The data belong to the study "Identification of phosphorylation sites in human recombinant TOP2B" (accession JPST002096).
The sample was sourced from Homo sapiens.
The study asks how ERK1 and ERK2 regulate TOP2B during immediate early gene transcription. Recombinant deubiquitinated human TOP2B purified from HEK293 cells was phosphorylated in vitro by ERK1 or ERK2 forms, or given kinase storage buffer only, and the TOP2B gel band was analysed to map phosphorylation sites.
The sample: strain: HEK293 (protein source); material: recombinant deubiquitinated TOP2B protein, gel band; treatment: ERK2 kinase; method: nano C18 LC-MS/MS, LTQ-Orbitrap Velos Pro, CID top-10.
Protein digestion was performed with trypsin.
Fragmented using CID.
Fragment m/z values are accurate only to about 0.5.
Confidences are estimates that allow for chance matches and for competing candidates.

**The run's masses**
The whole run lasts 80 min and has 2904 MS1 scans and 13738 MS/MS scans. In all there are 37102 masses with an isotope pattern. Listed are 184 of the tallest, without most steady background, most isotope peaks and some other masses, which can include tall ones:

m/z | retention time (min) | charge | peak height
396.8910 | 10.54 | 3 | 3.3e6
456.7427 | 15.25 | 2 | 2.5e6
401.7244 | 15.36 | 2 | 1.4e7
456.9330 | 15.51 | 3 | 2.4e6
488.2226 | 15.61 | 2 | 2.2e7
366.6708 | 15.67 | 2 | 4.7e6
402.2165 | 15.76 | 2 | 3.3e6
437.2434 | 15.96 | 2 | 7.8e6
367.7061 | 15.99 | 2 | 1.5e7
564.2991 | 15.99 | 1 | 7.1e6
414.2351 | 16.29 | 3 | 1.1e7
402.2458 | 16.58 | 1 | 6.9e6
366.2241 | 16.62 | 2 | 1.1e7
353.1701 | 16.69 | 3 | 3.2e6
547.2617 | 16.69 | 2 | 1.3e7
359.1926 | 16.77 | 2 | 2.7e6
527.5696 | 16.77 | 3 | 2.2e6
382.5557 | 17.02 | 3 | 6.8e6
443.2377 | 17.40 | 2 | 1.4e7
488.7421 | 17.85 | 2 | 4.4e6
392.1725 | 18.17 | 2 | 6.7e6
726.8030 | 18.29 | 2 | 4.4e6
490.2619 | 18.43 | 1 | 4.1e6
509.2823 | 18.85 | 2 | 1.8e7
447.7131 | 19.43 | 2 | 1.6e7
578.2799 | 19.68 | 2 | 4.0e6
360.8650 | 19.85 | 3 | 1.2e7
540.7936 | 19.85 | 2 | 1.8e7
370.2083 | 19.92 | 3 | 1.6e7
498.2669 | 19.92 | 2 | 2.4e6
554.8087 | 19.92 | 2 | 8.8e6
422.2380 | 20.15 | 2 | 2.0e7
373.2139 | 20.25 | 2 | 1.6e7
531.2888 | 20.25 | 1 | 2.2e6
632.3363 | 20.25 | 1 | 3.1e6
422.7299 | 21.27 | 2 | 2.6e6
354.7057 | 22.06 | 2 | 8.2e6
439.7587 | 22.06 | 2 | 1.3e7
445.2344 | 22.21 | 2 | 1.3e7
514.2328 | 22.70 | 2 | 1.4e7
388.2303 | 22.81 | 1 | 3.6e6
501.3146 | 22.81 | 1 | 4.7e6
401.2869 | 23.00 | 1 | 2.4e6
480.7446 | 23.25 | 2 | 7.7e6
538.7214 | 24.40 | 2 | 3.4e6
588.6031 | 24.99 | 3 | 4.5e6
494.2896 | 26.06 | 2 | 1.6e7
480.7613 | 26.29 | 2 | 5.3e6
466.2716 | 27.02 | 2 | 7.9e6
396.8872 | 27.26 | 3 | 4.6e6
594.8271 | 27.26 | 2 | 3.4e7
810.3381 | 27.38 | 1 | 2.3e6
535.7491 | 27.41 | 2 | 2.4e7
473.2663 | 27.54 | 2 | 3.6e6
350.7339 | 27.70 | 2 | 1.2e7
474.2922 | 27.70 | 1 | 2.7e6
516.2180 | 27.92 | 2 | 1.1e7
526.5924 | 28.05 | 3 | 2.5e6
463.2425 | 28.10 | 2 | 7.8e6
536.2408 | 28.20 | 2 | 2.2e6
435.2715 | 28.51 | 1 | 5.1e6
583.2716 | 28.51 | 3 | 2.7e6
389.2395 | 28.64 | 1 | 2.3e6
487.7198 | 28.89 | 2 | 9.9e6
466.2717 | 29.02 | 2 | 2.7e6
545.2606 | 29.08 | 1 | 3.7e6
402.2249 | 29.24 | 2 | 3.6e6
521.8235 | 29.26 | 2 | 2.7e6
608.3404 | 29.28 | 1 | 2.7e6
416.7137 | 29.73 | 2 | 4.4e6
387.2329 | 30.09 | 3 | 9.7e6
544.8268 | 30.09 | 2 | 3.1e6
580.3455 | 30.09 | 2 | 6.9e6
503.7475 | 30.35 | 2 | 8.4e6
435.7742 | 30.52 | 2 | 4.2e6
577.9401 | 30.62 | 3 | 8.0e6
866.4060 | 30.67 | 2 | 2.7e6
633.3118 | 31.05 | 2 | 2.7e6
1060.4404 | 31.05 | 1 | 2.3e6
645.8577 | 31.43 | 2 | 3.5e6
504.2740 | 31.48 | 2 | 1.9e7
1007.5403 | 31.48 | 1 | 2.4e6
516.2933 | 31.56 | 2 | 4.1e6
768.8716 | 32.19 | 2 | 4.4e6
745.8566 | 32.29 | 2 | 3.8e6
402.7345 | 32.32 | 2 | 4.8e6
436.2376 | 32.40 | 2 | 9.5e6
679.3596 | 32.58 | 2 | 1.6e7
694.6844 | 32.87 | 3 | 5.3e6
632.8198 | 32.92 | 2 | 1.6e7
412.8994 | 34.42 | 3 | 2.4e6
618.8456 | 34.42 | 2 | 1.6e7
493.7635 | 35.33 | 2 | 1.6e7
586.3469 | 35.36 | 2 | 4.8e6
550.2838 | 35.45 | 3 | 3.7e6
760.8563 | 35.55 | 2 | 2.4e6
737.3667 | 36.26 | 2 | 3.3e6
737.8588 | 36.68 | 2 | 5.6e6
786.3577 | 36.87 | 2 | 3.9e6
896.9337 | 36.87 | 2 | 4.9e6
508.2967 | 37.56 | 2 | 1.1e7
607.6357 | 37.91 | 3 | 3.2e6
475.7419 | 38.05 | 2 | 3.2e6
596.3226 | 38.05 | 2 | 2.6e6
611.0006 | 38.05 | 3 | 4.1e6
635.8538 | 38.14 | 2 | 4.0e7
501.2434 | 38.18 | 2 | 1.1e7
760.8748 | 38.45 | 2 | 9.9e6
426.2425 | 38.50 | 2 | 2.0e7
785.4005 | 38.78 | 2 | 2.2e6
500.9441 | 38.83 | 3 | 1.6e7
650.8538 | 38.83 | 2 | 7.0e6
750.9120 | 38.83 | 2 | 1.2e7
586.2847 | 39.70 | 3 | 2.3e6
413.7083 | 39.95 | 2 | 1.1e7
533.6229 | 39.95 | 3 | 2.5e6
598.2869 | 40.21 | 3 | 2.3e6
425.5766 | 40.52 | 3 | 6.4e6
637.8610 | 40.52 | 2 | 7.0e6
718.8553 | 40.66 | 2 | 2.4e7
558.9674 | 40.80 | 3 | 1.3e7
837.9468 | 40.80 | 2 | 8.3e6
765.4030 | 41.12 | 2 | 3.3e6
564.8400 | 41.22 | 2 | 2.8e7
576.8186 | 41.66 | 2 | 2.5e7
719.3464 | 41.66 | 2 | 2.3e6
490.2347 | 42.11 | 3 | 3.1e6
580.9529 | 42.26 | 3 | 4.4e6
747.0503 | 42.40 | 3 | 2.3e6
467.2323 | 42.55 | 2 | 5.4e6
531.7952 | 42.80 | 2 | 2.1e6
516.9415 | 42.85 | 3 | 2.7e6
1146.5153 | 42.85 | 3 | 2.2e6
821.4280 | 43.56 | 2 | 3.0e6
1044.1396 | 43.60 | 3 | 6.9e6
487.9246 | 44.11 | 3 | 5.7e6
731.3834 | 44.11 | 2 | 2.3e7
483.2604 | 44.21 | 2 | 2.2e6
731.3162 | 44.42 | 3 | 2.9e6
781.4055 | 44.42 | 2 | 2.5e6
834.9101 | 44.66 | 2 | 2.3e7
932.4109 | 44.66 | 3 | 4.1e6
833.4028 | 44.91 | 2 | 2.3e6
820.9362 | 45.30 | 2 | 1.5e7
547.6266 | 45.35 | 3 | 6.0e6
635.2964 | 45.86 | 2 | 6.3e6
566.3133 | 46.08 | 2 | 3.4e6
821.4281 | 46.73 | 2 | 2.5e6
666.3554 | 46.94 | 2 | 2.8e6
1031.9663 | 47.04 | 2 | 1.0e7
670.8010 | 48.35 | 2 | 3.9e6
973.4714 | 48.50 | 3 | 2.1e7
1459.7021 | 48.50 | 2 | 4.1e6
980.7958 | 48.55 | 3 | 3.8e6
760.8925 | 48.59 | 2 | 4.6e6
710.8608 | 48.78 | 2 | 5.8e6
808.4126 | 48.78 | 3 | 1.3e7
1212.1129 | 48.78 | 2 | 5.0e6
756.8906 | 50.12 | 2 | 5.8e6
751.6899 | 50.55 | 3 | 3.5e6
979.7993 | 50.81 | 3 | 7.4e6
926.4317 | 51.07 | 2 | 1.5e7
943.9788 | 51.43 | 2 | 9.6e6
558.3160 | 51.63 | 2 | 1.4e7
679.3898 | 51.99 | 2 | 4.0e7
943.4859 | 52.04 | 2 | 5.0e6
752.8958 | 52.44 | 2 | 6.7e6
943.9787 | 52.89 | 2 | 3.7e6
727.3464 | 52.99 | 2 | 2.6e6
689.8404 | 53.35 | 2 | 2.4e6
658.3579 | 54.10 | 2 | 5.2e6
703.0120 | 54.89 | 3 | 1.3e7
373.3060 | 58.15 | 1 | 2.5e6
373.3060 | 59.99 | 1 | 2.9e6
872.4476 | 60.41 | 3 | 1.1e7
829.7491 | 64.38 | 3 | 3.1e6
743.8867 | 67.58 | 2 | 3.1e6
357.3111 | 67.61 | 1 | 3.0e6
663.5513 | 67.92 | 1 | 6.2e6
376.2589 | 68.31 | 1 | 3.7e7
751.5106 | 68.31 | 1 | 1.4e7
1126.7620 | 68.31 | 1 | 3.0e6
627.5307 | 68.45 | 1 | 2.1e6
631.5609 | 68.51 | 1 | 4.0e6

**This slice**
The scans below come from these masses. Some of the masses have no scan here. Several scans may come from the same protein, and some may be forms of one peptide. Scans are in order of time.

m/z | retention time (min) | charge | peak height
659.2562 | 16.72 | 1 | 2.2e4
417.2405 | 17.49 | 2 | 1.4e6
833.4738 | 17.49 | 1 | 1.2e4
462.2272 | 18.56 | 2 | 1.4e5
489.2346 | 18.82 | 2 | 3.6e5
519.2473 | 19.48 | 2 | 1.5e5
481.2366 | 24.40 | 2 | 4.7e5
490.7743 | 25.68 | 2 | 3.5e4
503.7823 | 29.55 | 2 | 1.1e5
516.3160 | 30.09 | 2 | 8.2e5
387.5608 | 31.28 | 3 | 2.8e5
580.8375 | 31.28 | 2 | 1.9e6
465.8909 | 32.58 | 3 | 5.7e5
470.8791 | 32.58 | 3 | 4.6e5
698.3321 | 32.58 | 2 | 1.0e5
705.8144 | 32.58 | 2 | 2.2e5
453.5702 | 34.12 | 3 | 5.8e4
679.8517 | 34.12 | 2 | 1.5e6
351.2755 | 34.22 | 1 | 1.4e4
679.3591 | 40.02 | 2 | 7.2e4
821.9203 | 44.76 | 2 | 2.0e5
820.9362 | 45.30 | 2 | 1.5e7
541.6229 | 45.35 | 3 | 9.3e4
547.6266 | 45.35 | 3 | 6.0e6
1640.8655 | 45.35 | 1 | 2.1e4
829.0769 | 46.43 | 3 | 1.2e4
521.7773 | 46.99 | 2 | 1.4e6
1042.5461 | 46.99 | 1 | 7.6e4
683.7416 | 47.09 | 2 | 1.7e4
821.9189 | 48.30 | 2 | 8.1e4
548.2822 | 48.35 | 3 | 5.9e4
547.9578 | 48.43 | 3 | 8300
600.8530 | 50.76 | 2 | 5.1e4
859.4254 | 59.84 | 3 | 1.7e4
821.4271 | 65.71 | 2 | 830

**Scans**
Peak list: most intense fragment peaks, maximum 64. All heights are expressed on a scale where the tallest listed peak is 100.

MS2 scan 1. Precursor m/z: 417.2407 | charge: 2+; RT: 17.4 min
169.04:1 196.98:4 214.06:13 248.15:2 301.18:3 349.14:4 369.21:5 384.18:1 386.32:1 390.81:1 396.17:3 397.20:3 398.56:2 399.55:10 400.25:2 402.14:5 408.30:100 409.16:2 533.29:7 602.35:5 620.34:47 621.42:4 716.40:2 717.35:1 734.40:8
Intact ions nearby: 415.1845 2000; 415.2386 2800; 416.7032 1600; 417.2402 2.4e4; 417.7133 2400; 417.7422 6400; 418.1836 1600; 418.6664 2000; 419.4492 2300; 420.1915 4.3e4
Best hit: VNSIATTK, 0.99
Annotated peaks: [(196.98, "b2-NH3"), (214.06, "b2"), (248.15, "y2"), (301.18, "b3"), (349.14, "y3"), (396.17, "b4-H2O"), (397.20, "b4-NH3"), (402.14, "y4-H2O"), (408.30, "prec-H2O²⁺"), (533.29, "y5"), (602.35, "y6-H2O"), (620.34, "y6"), (621.42, "y6 iso1"), (716.40, "y7-H2O"), (734.40, "y7")]

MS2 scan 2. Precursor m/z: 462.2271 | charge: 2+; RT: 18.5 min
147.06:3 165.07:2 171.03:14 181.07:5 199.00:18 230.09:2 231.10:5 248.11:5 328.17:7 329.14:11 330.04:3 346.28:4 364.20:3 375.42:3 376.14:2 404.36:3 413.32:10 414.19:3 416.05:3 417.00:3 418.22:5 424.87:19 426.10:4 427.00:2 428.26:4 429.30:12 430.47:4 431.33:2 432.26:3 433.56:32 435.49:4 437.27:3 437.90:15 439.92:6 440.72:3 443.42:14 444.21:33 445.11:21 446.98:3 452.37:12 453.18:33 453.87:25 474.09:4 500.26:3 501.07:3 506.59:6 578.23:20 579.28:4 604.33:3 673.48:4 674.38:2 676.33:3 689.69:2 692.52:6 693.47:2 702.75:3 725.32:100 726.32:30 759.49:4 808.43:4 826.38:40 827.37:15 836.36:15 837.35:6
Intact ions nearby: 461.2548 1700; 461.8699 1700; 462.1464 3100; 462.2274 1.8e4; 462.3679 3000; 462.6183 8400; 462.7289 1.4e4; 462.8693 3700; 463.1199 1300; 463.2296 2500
Best hit: PTFDSQTK, 0.99
Annotated peaks: [(147.06, "y1"), (171.03, "a2"), (181.07, "b2-H2O"), (199.00, "b2"), (230.09, "y2-H2O"), (231.10, "y2-NH3"), (248.11, "y2"), (328.17, "b3-H2O"), (329.14, "b3-NH3"), (346.28, "b3"), (376.14, "y3"), (453.18, "prec-H2O²⁺"), (578.23, "y5"), (579.28, "y5 iso1"), (676.33, "b6"), (725.32, "y6"), (726.32, "y6 iso1"), (808.43, "y7-H2O"), (826.38, "y7"), (827.37, "y7 iso1")]

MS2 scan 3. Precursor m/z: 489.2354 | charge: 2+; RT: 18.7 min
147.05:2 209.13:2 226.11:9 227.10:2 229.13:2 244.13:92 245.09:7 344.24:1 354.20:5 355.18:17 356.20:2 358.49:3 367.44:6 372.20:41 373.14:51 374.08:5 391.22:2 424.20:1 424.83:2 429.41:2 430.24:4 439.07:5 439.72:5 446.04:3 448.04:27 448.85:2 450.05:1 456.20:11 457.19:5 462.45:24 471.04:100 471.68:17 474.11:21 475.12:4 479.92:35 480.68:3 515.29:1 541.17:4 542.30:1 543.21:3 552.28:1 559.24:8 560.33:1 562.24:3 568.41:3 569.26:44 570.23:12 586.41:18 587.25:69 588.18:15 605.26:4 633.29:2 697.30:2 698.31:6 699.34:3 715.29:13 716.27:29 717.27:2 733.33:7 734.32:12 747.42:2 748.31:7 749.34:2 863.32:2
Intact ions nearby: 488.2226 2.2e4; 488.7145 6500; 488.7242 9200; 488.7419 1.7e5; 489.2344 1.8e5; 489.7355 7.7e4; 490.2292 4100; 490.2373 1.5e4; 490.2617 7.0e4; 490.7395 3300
Best hit: EN[Deamidated]M[Oxidation]TLQPK, 0.95
Annotated peaks: [(226.11, "y2-H2O"), (244.13, "y2"), (245.09, "b2"), (354.20, "y3-H2O"), (355.18, "y3-NH3"), (356.20, "y3-NH3 iso1"), (372.20, "y3"), (479.92, "prec-H2O²⁺"), (568.41, "y5-H2O"), (586.41, "y5"), (715.29, "y6-H2O"), (716.27, "b6-H2O"), (733.33, "y6"), (734.32, "b6")]

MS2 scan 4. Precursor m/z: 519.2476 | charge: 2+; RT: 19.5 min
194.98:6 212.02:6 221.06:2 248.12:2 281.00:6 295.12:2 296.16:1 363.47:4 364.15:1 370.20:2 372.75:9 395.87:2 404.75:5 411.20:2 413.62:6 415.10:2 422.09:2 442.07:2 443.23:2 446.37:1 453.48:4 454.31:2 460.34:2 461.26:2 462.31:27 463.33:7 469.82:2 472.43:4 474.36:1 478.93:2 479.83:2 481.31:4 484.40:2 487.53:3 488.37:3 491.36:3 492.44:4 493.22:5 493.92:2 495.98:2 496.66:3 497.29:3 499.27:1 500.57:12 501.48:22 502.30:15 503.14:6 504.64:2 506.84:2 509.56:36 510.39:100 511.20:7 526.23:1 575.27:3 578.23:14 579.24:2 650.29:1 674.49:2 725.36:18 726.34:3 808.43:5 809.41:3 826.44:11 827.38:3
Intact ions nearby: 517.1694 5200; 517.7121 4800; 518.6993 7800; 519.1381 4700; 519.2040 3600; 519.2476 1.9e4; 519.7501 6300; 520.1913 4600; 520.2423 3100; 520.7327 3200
Compared with scan 2, the neutral mass is about 114.04 Da heavier. Recurring here: that scan's y5, y6 and y7. Shifted by that mass: that scan's b3 to 460.34 (b4 here).
Best hit: NPTFDSQTK, 0.99
Annotated peaks: [(194.98, "b2-NH3"), (212.02, "b2"), (295.12, "b3-H2O"), (460.34, "b4"), (462.31, "y8²⁺"), (510.39, "prec-H2O²⁺"), (575.27, "b5"), (578.23, "y5"), (579.24, "y5 iso1"), (725.36, "y6"), (726.34, "y6 iso1"), (808.43, "y7-H2O"), (826.44, "y7"), (827.38, "y7 iso1")]

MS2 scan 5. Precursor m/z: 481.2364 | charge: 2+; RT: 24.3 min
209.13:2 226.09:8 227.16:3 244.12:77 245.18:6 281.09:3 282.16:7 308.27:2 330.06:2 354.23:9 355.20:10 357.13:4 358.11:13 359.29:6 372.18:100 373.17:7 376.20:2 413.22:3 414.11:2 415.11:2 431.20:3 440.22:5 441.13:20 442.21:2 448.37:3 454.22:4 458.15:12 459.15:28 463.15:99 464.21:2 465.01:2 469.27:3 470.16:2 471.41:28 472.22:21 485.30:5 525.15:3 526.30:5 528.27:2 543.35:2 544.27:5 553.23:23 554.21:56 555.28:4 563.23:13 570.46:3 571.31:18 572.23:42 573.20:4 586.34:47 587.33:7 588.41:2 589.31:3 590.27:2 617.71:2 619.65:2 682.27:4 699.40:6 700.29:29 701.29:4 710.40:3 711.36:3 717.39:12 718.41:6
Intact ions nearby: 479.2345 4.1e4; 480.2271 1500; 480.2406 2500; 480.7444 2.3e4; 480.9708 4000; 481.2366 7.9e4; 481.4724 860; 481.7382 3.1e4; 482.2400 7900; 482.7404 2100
Compared with scan 3, the neutral mass is about 16.00 Da lighter. Recurring here: that scan's y2, y3 and y5. Shifted by that mass: scan 3's y6 to 717.39.
Best hit: EN[Deamidated]MTLQPK, 0.98
Annotated peaks: [(226.09, "y2-H2O"), (244.12, "y2"), (354.23, "y3-H2O"), (355.20, "y3-NH3"), (358.11, "b3-H2O"), (372.18, "y3"), (373.17, "y3 iso1"), (376.20, "b3"), (459.15, "b4-H2O"), (485.30, "y4"), (572.23, "b5-H2O"), (586.34, "y5"), (587.33, "y5 iso1"), (699.40, "y6-H2O"), (700.29, "b6-H2O"), (717.39, "y6")]

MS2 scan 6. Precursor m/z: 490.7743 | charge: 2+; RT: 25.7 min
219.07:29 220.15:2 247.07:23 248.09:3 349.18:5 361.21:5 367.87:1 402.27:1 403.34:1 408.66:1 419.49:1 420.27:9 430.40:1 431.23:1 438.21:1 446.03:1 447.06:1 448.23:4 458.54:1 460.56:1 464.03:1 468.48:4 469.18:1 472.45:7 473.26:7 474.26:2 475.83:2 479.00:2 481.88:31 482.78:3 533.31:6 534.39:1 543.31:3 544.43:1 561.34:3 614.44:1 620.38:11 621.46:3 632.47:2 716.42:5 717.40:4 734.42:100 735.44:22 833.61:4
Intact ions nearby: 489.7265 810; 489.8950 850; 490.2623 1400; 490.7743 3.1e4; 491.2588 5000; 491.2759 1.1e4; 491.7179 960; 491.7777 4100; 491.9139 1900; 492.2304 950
Compared with scan 1, the neutral mass is about 147.07 Da heavier. Recurring here: scan 1's y3, y6 and y7. Moved by the same mass: scan 1's b2 to 361.21 (b3 here), b3 to 448.23 (b4 here).
Best hit: FVNSIATTK, 0.99
Annotated peaks: [(219.07, "a2"), (247.07, "b2"), (349.18, "y3"), (361.21, "b3"), (420.27, "y4"), (448.23, "b4"), (481.88, "prec-H2O²⁺"), (543.31, "b5-H2O"), (544.43, "b5-H2O iso1"), (561.34, "b5"), (620.38, "y6"), (621.46, "y6 iso1"), (734.42, "y7"), (735.44, "y7 iso1"), (833.61, "y8")]

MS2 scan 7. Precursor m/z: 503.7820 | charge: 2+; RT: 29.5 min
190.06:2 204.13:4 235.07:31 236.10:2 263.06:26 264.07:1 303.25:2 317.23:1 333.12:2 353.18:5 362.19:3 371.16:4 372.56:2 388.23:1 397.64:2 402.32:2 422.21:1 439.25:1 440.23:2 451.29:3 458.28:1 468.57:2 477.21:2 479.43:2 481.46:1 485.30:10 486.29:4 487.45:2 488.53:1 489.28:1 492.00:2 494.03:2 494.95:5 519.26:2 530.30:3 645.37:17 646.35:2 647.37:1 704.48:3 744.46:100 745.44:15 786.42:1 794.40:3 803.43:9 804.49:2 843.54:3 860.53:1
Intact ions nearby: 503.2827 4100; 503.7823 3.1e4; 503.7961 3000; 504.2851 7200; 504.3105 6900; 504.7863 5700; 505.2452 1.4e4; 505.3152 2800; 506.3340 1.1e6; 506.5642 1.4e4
Best hit: YVVDQVVGK, 0.99
Annotated peaks: [(204.13, "y2"), (235.07, "a2"), (263.06, "b2"), (303.25, "y3"), (362.19, "b3"), (477.21, "b4"), (494.95, "prec-H2O²⁺"), (530.30, "y5"), (645.37, "y6"), (646.35, "y6 iso1"), (704.48, "b6"), (744.46, "y7"), (745.44, "y7 iso1"), (803.43, "b7"), (804.49, "b7 iso1"), (843.54, "y8")]

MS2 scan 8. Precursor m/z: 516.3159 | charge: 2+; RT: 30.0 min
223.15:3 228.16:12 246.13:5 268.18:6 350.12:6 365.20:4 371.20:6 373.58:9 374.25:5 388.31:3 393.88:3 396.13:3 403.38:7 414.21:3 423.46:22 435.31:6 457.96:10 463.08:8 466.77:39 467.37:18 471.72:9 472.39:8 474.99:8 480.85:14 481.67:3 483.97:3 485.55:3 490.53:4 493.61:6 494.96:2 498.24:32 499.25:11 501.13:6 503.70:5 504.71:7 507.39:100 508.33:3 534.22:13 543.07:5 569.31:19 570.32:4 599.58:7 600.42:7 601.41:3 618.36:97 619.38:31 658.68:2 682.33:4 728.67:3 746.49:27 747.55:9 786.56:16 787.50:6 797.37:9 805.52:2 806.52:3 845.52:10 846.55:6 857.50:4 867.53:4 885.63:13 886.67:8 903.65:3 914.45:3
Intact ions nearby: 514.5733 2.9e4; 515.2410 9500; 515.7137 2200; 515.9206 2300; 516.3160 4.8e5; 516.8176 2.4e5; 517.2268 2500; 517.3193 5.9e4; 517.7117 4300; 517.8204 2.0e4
Best hit: VSVKPFQVK, 0.99
Annotated peaks: [(228.16, "y2-H2O"), (246.13, "y2"), (268.18, "b3-H2O"), (374.25, "y3"), (414.21, "b4"), (423.46, "y7²⁺"), (457.96, "y8-H2O²⁺"), (466.77, "y8²⁺"), (507.39, "prec-H2O²⁺"), (600.42, "y5-H2O"), (618.36, "y5"), (619.38, "y5 iso1"), (746.49, "y6"), (747.55, "y6 iso1"), (786.56, "b7"), (787.50, "b7 iso1"), (845.52, "y7"), (846.55, "y7 iso1"), (867.53, "b8-H2O"), (885.63, "b8"), (886.67, "b8 iso1")]

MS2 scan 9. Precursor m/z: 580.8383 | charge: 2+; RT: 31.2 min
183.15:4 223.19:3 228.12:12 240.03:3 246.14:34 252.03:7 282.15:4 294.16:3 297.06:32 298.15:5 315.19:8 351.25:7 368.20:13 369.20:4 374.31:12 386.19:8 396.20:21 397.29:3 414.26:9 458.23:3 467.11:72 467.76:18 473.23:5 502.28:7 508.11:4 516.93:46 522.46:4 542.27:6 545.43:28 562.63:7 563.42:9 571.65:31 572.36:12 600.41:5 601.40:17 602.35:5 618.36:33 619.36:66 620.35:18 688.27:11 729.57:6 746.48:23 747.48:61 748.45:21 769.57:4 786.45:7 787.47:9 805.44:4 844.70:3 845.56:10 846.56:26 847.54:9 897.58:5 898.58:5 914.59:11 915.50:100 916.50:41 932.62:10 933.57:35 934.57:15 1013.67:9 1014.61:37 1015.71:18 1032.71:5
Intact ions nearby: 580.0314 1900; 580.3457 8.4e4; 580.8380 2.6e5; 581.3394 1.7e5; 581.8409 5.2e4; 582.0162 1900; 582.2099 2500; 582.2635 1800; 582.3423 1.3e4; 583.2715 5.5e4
Against scan 8, the neutral mass is about 129.04 Da heavier. Recurring here: scan 8's y2 and y8²⁺. Shifted by that mass: that scan's b7 to 915.50 (b9 here), b8 to 1014.61 (b10 here), y5 to 747.48 (y6 here).
Best hit: AGVSVKPFQ[Deamidated]VK, 0.95
Annotated peaks: [(228.12, "b3"), (246.14, "y2"), (315.19, "b4"), (374.31, "y6²⁺"), (396.20, "b5-H2O"), (397.29, "b5-H2O iso1"), (414.26, "b5"), (467.11, "y8²⁺"), (516.93, "y9²⁺"), (522.46, "y4"), (542.27, "b6"), (545.43, "y10²⁺"), (571.65, "prec-H2O²⁺"), (601.40, "y5-H2O"), (619.36, "y5"), (620.35, "y5 iso1"), (747.48, "y6"), (748.45, "y6 iso1"), (769.57, "b8-NH3"), (786.45, "b8"), (846.56, "y7"), (847.54, "y7 iso1"), (897.58, "b9-H2O"), (915.50, "b9"), (916.50, "b9 iso1"), (933.57, "y8"), (934.57, "y8 iso1"), (1014.61, "b10"), (1015.71, "b10 iso1"), (1032.71, "y9")]

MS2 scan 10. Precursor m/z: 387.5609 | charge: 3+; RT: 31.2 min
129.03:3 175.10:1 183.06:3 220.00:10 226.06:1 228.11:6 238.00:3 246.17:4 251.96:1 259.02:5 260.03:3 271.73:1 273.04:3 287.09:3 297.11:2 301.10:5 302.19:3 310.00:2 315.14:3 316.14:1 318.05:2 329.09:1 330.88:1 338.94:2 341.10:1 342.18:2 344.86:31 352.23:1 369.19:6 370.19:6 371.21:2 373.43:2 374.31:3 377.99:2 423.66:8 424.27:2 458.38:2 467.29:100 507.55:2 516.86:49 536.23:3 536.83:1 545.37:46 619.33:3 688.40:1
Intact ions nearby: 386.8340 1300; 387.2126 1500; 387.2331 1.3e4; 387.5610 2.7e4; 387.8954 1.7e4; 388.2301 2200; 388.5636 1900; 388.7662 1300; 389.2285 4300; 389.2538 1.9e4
Same neutral mass as scan 9, in a different charge state and at about the same time. Shared peaks include scan 9's b4, y2, y5, y6²⁺, y8²⁺, y9²⁺ and y10²⁺.
Best hit: AGVSVKPFQ[Deamidated]VK, 0.95
Annotated peaks: [(246.17, "y2"), (297.11, "b4-H2O"), (315.14, "b4"), (344.86, "y9³⁺"), (374.31, "y6²⁺"), (423.66, "y7²⁺"), (467.29, "y8²⁺"), (516.86, "y9²⁺"), (545.37, "y10²⁺"), (619.33, "y5")]

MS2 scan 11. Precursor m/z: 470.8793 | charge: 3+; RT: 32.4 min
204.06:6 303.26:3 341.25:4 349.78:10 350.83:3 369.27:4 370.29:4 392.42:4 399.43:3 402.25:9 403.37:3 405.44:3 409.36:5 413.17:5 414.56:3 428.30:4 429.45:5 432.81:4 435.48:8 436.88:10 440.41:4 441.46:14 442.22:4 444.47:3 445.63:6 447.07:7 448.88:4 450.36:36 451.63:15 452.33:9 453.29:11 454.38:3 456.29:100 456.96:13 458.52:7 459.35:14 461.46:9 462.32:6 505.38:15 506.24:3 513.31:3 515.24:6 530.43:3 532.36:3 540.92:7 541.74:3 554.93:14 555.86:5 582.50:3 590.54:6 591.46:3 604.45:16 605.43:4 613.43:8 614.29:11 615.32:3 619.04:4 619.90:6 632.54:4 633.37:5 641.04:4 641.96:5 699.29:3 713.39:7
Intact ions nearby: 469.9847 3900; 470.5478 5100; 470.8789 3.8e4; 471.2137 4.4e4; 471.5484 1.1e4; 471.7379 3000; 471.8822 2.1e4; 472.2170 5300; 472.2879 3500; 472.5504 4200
Best hit: HVDYVVDQVVGK, carrying an iron(III) ion in place of three protons (+52.911 Da) at an undetermined site, 0.90
Annotated peaks: [(204.06, "y2"), (303.26, "y3"), (349.78, "y6²⁺"), (402.25, "y4"), (403.37, "y4 iso1"), (441.46, "b7²⁺"), (505.38, "b8²⁺"), (515.24, "b4"), (554.93, "b9²⁺"), (604.45, "b10²⁺"), (614.29, "b5"), (615.32, "b5 iso1"), (713.39, "b6")]

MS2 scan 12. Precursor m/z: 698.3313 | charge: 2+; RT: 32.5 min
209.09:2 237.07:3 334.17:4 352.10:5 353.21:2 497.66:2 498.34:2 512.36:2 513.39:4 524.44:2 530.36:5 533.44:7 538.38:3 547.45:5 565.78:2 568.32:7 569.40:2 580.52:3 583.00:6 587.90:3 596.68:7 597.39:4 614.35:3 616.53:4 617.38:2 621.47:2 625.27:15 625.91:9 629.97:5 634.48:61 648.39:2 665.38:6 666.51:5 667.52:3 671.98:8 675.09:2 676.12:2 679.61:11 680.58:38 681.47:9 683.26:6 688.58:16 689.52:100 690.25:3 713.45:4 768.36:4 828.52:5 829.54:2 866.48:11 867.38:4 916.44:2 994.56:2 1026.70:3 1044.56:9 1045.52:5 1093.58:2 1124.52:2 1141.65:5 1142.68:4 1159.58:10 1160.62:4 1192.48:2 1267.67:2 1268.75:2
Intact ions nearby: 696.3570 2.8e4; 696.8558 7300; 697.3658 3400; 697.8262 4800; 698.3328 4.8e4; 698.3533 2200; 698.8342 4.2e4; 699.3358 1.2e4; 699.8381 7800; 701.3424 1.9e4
Compared with scan 7, this peptide measures about 389.10 Da heavier. Shared peaks include scan 7's y5. Moved by the same mass: scan 7's b4 to 866.48 (b7 here), b6 to 1093.58 (b9 here), b7 to 1192.48 (b10 here).
Best hit: HVDYVVDQVVGK with a calcium ion in place of two protons (+37.947 Da); the site is not settled, 0.90
Annotated peaks: [(209.09, "a2"), (237.07, "b2"), (334.17, "b3-H2O"), (352.10, "b3"), (512.36, "y5-H2O"), (513.39, "y5-NH3"), (530.36, "y5"), (614.35, "b5"), (625.27, "b11²⁺"), (629.97, "y11²⁺"), (665.38, "y6-H2O"), (683.26, "y6"), (689.52, "prec-H2O²⁺"), (713.45, "b6"), (866.48, "b7"), (867.38, "b7 iso1"), (994.56, "b8"), (1044.56, "y9"), (1045.52, "y9 iso1"), (1093.58, "b9"), (1141.65, "y10-H2O"), (1159.58, "y10"), (1160.62, "y10 iso1"), (1192.48, "b10")]

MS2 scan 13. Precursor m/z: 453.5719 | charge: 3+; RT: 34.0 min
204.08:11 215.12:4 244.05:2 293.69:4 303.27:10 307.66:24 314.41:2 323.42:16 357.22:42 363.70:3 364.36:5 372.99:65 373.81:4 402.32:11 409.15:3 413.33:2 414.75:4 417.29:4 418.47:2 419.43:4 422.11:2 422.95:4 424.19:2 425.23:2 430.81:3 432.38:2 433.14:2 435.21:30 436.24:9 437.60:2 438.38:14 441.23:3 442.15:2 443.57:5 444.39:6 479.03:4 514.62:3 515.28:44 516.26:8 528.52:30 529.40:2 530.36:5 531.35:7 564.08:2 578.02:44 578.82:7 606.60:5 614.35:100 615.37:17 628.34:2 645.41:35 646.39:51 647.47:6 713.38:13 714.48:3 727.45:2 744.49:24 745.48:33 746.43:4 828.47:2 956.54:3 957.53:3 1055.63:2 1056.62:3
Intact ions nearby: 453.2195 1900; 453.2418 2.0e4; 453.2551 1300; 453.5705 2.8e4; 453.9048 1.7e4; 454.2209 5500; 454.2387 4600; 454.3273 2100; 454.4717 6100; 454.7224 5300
Against scan 12, the neutral mass is about 36.95 Da lighter. Recurring here: that scan's b5 and b6. Moved by the same mass: that scan's b8 to 957.53, b9 to 1056.62, y6 to 646.39.
Best hit: HVDYVVDQ[Deamidated]VVGK, 0.85; else HVDYVVDQVVGK picked at isotope +1, 0.15
Deamidation and a 13C precursor both add about 1 Da.
Annotated peaks under the best match: [(204.08, "y2"), (303.27, "y3"), (307.66, "b5²⁺"), (357.22, "b6²⁺"), (372.99, "y7²⁺"), (402.32, "y4"), (414.75, "b7²⁺"), (422.95, "y8²⁺"), (515.28, "b4"), (516.26, "b4 iso1"), (528.52, "b9²⁺"), (531.35, "y5"), (614.35, "b5"), (615.37, "b5 iso1"), (628.34, "y6-H2O"), (646.39, "y6"), (647.47, "y6 iso1"), (713.38, "b6"), (714.48, "b6 iso1"), (727.45, "y7-H2O"), (745.48, "y7"), (746.43, "y7 iso1"), (828.47, "b7"), (957.53, "b8"), (1056.62, "b9")]

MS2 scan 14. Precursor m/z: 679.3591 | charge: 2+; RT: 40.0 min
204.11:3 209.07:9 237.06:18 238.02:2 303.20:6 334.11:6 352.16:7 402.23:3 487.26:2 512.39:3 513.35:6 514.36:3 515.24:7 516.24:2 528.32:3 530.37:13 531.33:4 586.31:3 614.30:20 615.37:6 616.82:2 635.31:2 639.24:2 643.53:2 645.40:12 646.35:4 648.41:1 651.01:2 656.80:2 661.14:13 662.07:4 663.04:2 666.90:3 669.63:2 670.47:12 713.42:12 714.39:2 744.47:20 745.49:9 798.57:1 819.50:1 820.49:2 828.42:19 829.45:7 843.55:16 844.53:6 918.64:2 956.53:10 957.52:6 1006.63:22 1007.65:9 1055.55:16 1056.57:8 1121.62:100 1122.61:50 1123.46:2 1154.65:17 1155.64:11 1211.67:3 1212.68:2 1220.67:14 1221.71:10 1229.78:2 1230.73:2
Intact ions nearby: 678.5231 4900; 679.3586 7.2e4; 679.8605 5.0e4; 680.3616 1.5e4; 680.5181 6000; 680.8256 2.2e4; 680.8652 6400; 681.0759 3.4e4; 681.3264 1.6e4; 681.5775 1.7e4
Relative to scan 13, this peptide measures about 0.99 Da lighter. Shared peaks include that scan's b4, b5, b6, b7, b9²⁺, y2, y3 and y4.
Best hit: HVDYVVDQVVGK, 0.99
Annotated peaks: [(204.11, "y2"), (209.07, "a2"), (237.06, "b2"), (303.20, "y3"), (334.11, "b3-H2O"), (352.16, "b3"), (402.23, "y4"), (487.26, "a4"), (512.39, "y5-H2O"), (513.35, "y5-NH3"), (514.36, "y5-NH3 iso1"), (515.24, "b4"), (516.24, "b4 iso1"), (528.32, "b9²⁺"), (530.37, "y5"), (531.33, "y5 iso1"), (586.31, "a5"), (614.30, "b5"), (615.37, "b5 iso1"), (645.40, "y6"), (646.35, "y6 iso1"), (670.47, "prec-H2O²⁺"), (713.42, "b6"), (714.39, "b6 iso1"), (744.47, "y7"), (745.49, "y7 iso1"), (828.42, "b7"), (829.45, "b7 iso1"), (843.55, "y8"), (844.53, "y8 iso1"), (956.53, "b8"), (957.52, "b8 iso1"), (1006.63, "y9"), (1007.65, "y9 iso1"), (1055.55, "b9"), (1056.57, "b9 iso1"), (1121.62, "y10"), (1122.61, "y10 iso1"), (1154.65, "b10"), (1155.64, "b10 iso1"), (1211.67, "b11"), (1212.68, "b11 iso1"), (1220.67, "y11"), (1221.71, "y11 iso1")]

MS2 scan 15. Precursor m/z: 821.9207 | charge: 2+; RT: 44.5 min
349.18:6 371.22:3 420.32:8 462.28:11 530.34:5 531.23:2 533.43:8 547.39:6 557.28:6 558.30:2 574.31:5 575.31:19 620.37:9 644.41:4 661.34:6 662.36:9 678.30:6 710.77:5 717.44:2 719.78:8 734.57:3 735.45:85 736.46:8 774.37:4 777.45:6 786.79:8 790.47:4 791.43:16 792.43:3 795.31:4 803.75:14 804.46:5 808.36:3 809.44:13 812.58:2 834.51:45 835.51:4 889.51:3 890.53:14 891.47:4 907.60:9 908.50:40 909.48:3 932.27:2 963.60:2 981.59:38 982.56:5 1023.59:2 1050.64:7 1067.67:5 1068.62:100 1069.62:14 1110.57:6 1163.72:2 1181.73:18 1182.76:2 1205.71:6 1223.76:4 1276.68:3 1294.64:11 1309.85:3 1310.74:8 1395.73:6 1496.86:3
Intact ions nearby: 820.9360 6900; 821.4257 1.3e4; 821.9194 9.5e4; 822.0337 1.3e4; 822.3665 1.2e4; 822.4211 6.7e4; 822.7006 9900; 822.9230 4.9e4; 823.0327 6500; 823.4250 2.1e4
Against scan 6, the neutral mass is about 662.29 Da heavier. The peaks in common include that scan's y3, y4 and y6. Moved by the same mass: scan 6's b3 to 1023.59 (b9 here), b4 to 1110.57 (b10 here), b5 to 1223.76 (b11 here).
Best hit: GFQQ[Deamidated]ISFVN[Deamidated]SIATTK, 0.60; else GFQ[Deamidated]QISFVN[Deamidated]SIATTK, 0.40
Localization is not certain.
Annotated peaks under the best match: [(349.18, "y3"), (420.32, "y4"), (462.28, "b4"), (533.43, "y5"), (547.39, "a5"), (557.28, "b5-H2O"), (575.31, "b5"), (620.37, "y6"), (644.41, "b6-H2O"), (662.36, "b6"), (717.44, "y7-H2O"), (735.45, "y7"), (736.46, "y7 iso1"), (791.43, "b7-H2O"), (809.44, "b7"), (834.51, "y8"), (835.51, "y8 iso1"), (890.53, "b8-H2O"), (908.50, "b8"), (909.48, "b8 iso1"), (963.60, "y9-H2O"), (981.59, "y9"), (982.56, "y9 iso1"), (1023.59, "b9"), (1050.64, "y10-H2O"), (1068.62, "y10"), (1069.62, "y10 iso1"), (1110.57, "b10"), (1163.72, "y11-H2O"), (1181.73, "y11"), (1182.76, "y11 iso1"), (1205.71, "b11-H2O"), (1223.76, "b11"), (1276.68, "b12-H2O"), (1294.64, "b12"), (1310.74, "y12"), (1395.73, "b13"), (1496.86, "b14")]

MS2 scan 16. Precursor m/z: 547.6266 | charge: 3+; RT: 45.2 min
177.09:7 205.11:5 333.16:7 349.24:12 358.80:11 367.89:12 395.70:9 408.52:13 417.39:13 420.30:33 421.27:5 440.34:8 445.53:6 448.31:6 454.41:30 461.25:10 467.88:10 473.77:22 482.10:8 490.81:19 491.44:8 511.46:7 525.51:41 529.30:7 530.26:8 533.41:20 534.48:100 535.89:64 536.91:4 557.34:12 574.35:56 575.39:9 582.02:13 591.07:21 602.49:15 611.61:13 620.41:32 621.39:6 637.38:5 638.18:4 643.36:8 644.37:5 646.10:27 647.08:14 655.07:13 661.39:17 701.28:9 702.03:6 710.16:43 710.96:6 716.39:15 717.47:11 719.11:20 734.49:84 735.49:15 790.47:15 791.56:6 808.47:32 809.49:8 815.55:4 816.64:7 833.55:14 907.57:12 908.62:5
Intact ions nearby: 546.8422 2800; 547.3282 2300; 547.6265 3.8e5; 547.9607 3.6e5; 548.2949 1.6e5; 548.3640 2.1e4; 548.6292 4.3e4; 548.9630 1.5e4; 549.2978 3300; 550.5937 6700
Relative to scan 6, this peptide measures about 660.32 Da heavier. The peaks in common include scan 6's y3, y4, y6, y7 and y8. Shifted by that mass: that scan's b2 to 907.57 (b8 here).
Best hit: GFQQISFVNSIATTK, 0.99
Annotated peaks: [(177.09, "a2"), (205.11, "b2"), (333.16, "b3"), (349.24, "y3"), (358.80, "y7-H2O²⁺"), (367.89, "y7²⁺"), (417.39, "y8²⁺"), (420.30, "y4"), (421.27, "y4 iso1"), (454.41, "b8²⁺"), (461.25, "b4"), (490.81, "y9²⁺"), (511.46, "b9²⁺"), (525.51, "y10-H2O²⁺"), (533.41, "y5"), (534.48, "y10²⁺"), (557.34, "b5-NH3"), (574.35, "b5"), (575.39, "b5 iso1"), (582.02, "y11-H2O²⁺"), (591.07, "y11²⁺"), (602.49, "b11-H2O²⁺ or y6-H2O"), (611.61, "b11²⁺"), (620.41, "y6"), (621.39, "y6 iso1"), (643.36, "b6-H2O"), (655.07, "y12²⁺"), (661.39, "b6"), (719.11, "y13²⁺"), (734.49, "y7"), (735.49, "y7 iso1"), (790.47, "b7-H2O"), (791.56, "b7-H2O iso1"), (808.47, "b7"), (809.49, "b7 iso1"), (815.55, "y8-H2O"), (833.55, "y8"), (907.57, "b8"), (908.62, "b8 iso1")]

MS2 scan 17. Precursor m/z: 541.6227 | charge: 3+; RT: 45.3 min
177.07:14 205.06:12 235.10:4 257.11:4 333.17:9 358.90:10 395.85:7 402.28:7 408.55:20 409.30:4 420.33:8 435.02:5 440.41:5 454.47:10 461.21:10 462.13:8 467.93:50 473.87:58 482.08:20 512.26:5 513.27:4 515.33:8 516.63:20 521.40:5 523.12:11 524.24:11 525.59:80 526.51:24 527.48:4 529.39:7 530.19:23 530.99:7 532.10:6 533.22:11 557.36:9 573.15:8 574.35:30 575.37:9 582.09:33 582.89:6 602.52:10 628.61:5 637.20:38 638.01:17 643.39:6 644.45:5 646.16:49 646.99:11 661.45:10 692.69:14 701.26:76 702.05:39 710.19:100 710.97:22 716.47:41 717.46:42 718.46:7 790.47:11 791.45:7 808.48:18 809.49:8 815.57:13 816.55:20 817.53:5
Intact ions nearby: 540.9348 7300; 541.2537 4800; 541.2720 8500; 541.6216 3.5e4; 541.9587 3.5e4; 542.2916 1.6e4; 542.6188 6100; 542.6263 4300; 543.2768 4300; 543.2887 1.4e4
Relative to scan 16, this peptide measures about 18.01 Da lighter. The peaks in common include scan 16's b2, b3, b4, b5, b6, b7, b8²⁺ and y4. Moved by the same mass, divided by the ion's charge: that scan's y7 to 716.47, y7²⁺ to 358.90, y8 to 815.57, y8²⁺ to 408.55, y9²⁺ to 482.08.
Best hit: GFQQISFVNS[Dehydrated]IATTK, 0.60; else GFQQISFVNSIAT[Dehydrated]TK, 0.15; else GFQQISFVNSIATT[Dehydrated]K, 0.15
Localization is not certain.
Annotated peaks under the best match: [(177.07, "a2"), (205.06, "b2"), (333.17, "b3"), (358.90, "y7²⁺"), (395.85, "b7-H2O²⁺"), (402.28, "y4-H2O"), (408.55, "y8²⁺"), (420.33, "y4"), (454.47, "b8²⁺"), (461.21, "b4"), (482.08, "y9²⁺"), (515.33, "y5-H2O"), (525.59, "y10²⁺"), (557.36, "b5-NH3"), (574.35, "b5"), (575.37, "b5 iso1"), (582.09, "y11²⁺"), (602.52, "b11²⁺ or y6"), (643.39, "b6-H2O"), (646.16, "y12²⁺"), (661.45, "b6"), (710.19, "y13²⁺"), (716.47, "y7"), (790.47, "b7-H2O"), (808.48, "b7"), (809.49, "b7 iso1"), (815.57, "y8")]

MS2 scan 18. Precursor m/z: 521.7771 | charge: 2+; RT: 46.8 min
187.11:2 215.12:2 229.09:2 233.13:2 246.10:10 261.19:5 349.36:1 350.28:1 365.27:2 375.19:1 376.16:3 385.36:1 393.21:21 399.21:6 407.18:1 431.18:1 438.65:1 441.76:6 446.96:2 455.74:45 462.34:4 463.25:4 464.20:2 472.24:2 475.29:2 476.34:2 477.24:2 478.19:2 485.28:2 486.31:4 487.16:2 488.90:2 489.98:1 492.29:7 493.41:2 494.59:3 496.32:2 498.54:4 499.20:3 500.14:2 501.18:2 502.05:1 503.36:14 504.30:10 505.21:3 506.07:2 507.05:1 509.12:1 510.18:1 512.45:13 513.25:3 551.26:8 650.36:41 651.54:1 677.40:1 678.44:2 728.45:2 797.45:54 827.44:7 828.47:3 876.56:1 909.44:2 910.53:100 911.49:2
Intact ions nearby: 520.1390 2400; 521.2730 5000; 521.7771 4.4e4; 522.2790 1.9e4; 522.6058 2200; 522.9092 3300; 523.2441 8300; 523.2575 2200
Best hit: NHIWVFIN, 0.99
Annotated peaks: [(229.09, "y2-NH3"), (246.10, "y2"), (365.27, "b3"), (376.16, "y3-NH3"), (393.21, "y3"), (455.74, "b7²⁺"), (492.29, "y4"), (493.41, "y4 iso1"), (512.45, "prec-H2O²⁺"), (551.26, "b4"), (650.36, "b5"), (651.54, "b5 iso1"), (797.45, "b6"), (910.53, "b7")]

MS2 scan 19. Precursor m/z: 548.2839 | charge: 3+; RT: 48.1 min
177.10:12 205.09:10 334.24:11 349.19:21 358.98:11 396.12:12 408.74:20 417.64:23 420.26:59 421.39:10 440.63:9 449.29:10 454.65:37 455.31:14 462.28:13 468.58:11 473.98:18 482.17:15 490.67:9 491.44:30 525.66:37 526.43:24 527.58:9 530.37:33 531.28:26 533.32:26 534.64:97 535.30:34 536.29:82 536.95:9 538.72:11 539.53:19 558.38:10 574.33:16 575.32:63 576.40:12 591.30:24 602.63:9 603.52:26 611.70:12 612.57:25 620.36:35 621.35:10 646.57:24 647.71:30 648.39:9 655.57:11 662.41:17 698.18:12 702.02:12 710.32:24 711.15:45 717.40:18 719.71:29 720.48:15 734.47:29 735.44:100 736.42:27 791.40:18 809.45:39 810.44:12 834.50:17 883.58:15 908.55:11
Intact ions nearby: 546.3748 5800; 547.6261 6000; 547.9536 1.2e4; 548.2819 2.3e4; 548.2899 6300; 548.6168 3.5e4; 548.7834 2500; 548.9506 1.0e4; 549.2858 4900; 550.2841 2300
Compared with scan 16, the neutral mass is about 1.97 Da heavier. The peaks in common include that scan's b8²⁺, y3, y4, y5, y6, y10²⁺, y11²⁺ and y12²⁺.
Best hit: GFQ[Deamidated]QISFVN[Deamidated]SIATTK, 0.85; else GFQQ[Deamidated]ISFVN[Deamidated]SIATTK, 0.10
Localization is not certain.
Annotated peaks under the best match: [(177.10, "a2"), (205.09, "b2"), (334.24, "b3"), (349.19, "y3"), (420.26, "y4"), (421.39, "y4 iso1"), (454.65, "b8²⁺"), (462.28, "b4"), (491.44, "y9²⁺"), (533.32, "y5"), (534.64, "y10²⁺"), (575.32, "b5"), (576.40, "b5 iso1"), (591.30, "y11²⁺"), (612.57, "b11²⁺"), (620.36, "y6"), (621.35, "y6 iso1"), (647.71, "b12²⁺"), (655.57, "y12²⁺"), (662.41, "b6"), (735.44, "y7"), (736.42, "y7 iso1"), (791.40, "b7-H2O"), (809.45, "b7"), (810.44, "b7 iso1"), (834.50, "y8"), (908.55, "b8")]

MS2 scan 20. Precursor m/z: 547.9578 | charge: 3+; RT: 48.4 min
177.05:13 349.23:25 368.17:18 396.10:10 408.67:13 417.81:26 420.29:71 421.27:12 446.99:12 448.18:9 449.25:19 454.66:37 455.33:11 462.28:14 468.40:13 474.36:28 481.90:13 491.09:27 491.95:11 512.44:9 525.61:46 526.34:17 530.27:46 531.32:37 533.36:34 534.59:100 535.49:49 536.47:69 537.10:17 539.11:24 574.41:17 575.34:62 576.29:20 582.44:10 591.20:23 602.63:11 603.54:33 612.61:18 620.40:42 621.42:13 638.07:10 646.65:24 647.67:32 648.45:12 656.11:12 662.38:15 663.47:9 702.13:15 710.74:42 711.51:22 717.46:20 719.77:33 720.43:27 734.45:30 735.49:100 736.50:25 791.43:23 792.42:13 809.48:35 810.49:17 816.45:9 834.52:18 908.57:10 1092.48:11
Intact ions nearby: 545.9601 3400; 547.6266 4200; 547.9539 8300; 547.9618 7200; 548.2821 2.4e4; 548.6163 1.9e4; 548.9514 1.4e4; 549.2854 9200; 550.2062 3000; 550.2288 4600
Best hit: GFQQ[Deamidated]ISFVNSIATTK, 0.50; else GFQ[Deamidated]QISFVNSIATTK, 0.45
Localization is not certain.
Annotated peaks under the best match: [(177.05, "a2"), (349.23, "y3"), (420.29, "y4"), (421.27, "y4 iso1"), (454.66, "b8²⁺"), (462.28, "b4"), (491.09, "y9²⁺"), (533.36, "y5"), (534.59, "y10²⁺"), (575.34, "b5"), (576.29, "b5 iso1"), (591.20, "y11²⁺"), (620.40, "y6"), (621.42, "y6 iso1"), (647.67, "b12²⁺"), (662.38, "b6"), (717.46, "y7-NH3"), (719.77, "y13²⁺"), (734.45, "y7"), (791.43, "b7-H2O"), (792.42, "b7-H2O iso1"), (809.48, "b7"), (810.49, "b7 iso1"), (816.45, "y8-NH3"), (908.57, "b8")]

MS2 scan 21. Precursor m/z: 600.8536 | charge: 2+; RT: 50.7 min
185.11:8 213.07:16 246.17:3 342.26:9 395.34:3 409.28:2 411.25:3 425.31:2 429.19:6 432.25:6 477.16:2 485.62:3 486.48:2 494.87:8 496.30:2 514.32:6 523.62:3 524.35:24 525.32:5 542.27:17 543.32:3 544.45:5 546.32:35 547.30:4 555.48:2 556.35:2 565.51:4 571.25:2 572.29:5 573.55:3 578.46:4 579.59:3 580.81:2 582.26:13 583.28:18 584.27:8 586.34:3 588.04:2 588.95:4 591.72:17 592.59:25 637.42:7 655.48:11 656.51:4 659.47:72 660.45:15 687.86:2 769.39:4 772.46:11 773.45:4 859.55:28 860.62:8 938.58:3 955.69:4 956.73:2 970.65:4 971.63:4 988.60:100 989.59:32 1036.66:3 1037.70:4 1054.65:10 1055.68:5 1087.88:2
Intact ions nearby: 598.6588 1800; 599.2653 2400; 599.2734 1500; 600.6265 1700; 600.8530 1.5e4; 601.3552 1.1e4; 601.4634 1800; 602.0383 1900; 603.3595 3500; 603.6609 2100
Best hit: IVESILNWVK, 0.99
Annotated peaks: [(185.11, "a2"), (213.07, "b2"), (246.17, "y2"), (342.26, "b3"), (411.25, "b4-H2O"), (429.19, "b4"), (432.25, "y3"), (494.87, "y8²⁺"), (514.32, "a5"), (524.35, "b5-H2O"), (525.32, "b5-H2O iso1"), (542.27, "b5"), (543.32, "b5 iso1"), (544.45, "y9²⁺"), (546.32, "y4"), (547.30, "y4 iso1"), (591.72, "prec-H2O²⁺"), (637.42, "b6-H2O"), (655.48, "b6"), (656.51, "b6 iso1"), (659.47, "y5"), (660.45, "y5 iso1"), (769.39, "b7"), (772.46, "y6"), (773.45, "y6 iso1"), (859.55, "y7"), (860.62, "y7 iso1"), (938.58, "b8-NH3"), (955.69, "b8"), (956.73, "b8 iso1"), (970.65, "y8-H2O"), (988.60, "y8"), (989.59, "y8 iso1"), (1036.66, "b9-H2O"), (1054.65, "b9"), (1055.68, "b9 iso1")]

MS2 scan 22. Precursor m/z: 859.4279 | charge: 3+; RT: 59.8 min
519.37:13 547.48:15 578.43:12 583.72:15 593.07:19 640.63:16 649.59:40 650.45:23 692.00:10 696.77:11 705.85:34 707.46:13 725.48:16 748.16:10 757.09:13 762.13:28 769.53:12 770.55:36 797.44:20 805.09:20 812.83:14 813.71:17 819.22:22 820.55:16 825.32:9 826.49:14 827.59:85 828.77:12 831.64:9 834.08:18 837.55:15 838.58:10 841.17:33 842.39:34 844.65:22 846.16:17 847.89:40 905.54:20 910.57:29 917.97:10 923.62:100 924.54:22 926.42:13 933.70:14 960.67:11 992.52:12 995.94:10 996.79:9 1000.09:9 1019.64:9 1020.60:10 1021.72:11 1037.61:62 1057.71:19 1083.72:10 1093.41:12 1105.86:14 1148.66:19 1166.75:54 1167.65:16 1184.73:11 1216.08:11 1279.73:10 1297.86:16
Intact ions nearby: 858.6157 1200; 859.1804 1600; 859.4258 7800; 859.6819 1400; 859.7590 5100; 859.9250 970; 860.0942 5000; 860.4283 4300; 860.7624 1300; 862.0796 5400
Relative to scan 4, this peptide measures about 1538.78 Da heavier. The peaks in common include that scan's y5, y6 and y7.
Best hit: NHIWVFINC[Carbamidomethyl]LIENPTFDSQTK, 0.99
Annotated peaks: [(519.37, "y9²⁺"), (578.43, "y5"), (593.07, "b9²⁺"), (640.63, "y11²⁺ or b10-H2O²⁺"), (649.59, "b10²⁺"), (705.85, "b11²⁺"), (707.46, "y6-H2O"), (725.48, "y6"), (769.53, "a6"), (770.55, "b12²⁺"), (797.44, "b6"), (826.49, "y7"), (827.59, "b13²⁺"), (834.08, "y14²⁺"), (905.54, "y8-H2O"), (910.57, "b7"), (923.62, "y8"), (924.54, "y8 iso1"), (1000.09, "b16²⁺"), (1020.60, "y9-NH3"), (1037.61, "y9"), (1057.71, "b17²⁺"), (1166.75, "y10 or b9-H2O"), (1184.73, "b9"), (1279.73, "y11")]

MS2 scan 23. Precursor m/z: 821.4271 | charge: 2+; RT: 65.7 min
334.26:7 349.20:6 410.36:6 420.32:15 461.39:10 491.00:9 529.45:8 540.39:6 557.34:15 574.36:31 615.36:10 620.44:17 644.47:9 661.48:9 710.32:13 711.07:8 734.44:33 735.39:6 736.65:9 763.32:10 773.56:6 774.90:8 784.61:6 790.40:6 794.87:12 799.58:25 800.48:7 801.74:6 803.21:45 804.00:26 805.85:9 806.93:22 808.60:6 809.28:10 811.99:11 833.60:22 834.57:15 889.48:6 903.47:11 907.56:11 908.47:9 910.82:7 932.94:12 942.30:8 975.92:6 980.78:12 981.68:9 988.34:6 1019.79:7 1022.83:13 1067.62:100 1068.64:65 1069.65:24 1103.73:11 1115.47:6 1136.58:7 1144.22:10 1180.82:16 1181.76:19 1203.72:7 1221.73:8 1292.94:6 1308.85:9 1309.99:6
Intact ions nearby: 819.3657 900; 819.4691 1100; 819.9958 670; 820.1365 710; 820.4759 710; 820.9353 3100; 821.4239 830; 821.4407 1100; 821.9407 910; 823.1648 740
Best hit: GFQQISFVN[Deamidated]SIATTK, 0.50; else GFQQISFVNSIATTK picked at isotope +1, 0.50
Annotated peaks under the best match: [(349.20, "y3"), (420.32, "y4"), (461.39, "b4"), (557.34, "b5-NH3"), (574.36, "b5"), (620.44, "y6"), (644.47, "b6-NH3"), (661.48, "b6"), (790.40, "b7-H2O"), (808.60, "b7"), (834.57, "y8"), (889.48, "b8-H2O"), (907.56, "b8"), (1068.64, "y10"), (1069.65, "y10 iso1"), (1181.76, "y11")]

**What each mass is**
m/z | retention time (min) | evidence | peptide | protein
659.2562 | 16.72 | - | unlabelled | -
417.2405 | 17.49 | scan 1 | VNSIATTK | TOP2B
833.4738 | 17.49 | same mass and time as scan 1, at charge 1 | VNSIATTK | TOP2B
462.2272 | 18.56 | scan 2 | PTFDSQTK | TOP2B (or a close relative)
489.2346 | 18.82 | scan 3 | EN[Deamidated]M[Oxidation]TLQPK | TOP2B (or a close relative)
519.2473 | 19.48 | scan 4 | NPTFDSQTK | TOP2B (or a close relative)
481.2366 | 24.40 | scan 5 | EN[Deamidated]MTLQPK | TOP2B (or a close relative)
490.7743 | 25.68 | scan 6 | FVNSIATTK | TOP2B
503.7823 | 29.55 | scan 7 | YVVDQVVGK | TOP2B
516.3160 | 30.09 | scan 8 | VSVKPFQVK | TOP2B
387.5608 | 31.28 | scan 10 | AGVSVKPFQ[Deamidated]VK | TOP2B
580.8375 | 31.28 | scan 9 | AGVSVKPFQ[Deamidated]VK | TOP2B
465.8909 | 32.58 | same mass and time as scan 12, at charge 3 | HVDYVVDQVVGK + a calcium ion in place of two protons (+37.947 Da) (site open) | TOP2B
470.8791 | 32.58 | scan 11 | HVDYVVDQVVGK and an iron(III) ion in place of three protons (+52.911 Da), position not fixed by the fragments | TOP2B
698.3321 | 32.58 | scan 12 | HVDYVVDQVVGK with a calcium ion in place of two protons (+37.947 Da); the site is not settled | TOP2B
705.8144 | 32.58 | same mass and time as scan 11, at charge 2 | HVDYVVDQVVGK with an iron(III) ion in place of three protons (+52.911 Da); the site is not settled | TOP2B
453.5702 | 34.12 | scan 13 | HVDYVVDQ[Deamidated]VVGK | TOP2B
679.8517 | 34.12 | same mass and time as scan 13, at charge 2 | HVDYVVDQ[Deamidated]VVGK | TOP2B
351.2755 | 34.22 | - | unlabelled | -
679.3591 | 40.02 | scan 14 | HVDYVVDQVVGK | TOP2B
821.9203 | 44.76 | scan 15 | GFQQ[Deamidated]ISFVN[Deamidated]SIATTK (site uncertain) | TOP2B
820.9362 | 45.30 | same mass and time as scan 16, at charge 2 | GFQQISFVNSIATTK | TOP2B
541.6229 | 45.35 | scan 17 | GFQQISFVNS[Dehydrated]IATTK (site uncertain) | TOP2B
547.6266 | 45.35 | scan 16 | GFQQISFVNSIATTK | TOP2B
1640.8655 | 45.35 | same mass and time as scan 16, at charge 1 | GFQQISFVNSIATTK | TOP2B
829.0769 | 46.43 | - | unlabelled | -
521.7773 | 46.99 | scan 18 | NHIWVFIN | TOP2B
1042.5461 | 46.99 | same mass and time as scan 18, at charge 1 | NHIWVFIN | TOP2B
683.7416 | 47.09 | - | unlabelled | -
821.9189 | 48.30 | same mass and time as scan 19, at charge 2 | GFQ[Deamidated]QISFVN[Deamidated]SIATTK (site uncertain) | TOP2B
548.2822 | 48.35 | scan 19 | GFQ[Deamidated]QISFVN[Deamidated]SIATTK (site uncertain) | TOP2B
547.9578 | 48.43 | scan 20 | GFQQ[Deamidated]ISFVNSIATTK (site uncertain) | TOP2B
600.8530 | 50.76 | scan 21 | IVESILNWVK | TOP2B (or a close relative)
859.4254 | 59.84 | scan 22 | NHIWVFINC[Carbamidomethyl]LIENPTFDSQTK | TOP2B
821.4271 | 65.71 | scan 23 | GFQQISFVN[Deamidated]SIATTK (modification uncertain) | TOP2B

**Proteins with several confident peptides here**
- Scans 1, 2, 3, 4, 5, 6, 7, 8, 9, 10, 11, 12, 13, 14, 15, 16, 17, 18, 19, 20, 21, 22 and 23: 13 peptides of DNA topoisomerase 2-beta (TOP2B, Q02880). These scans cover residues 328-342, 346-357, 368-407 and 428-437 of its 1626 residues. 4 of the peptides could also come from a close relative.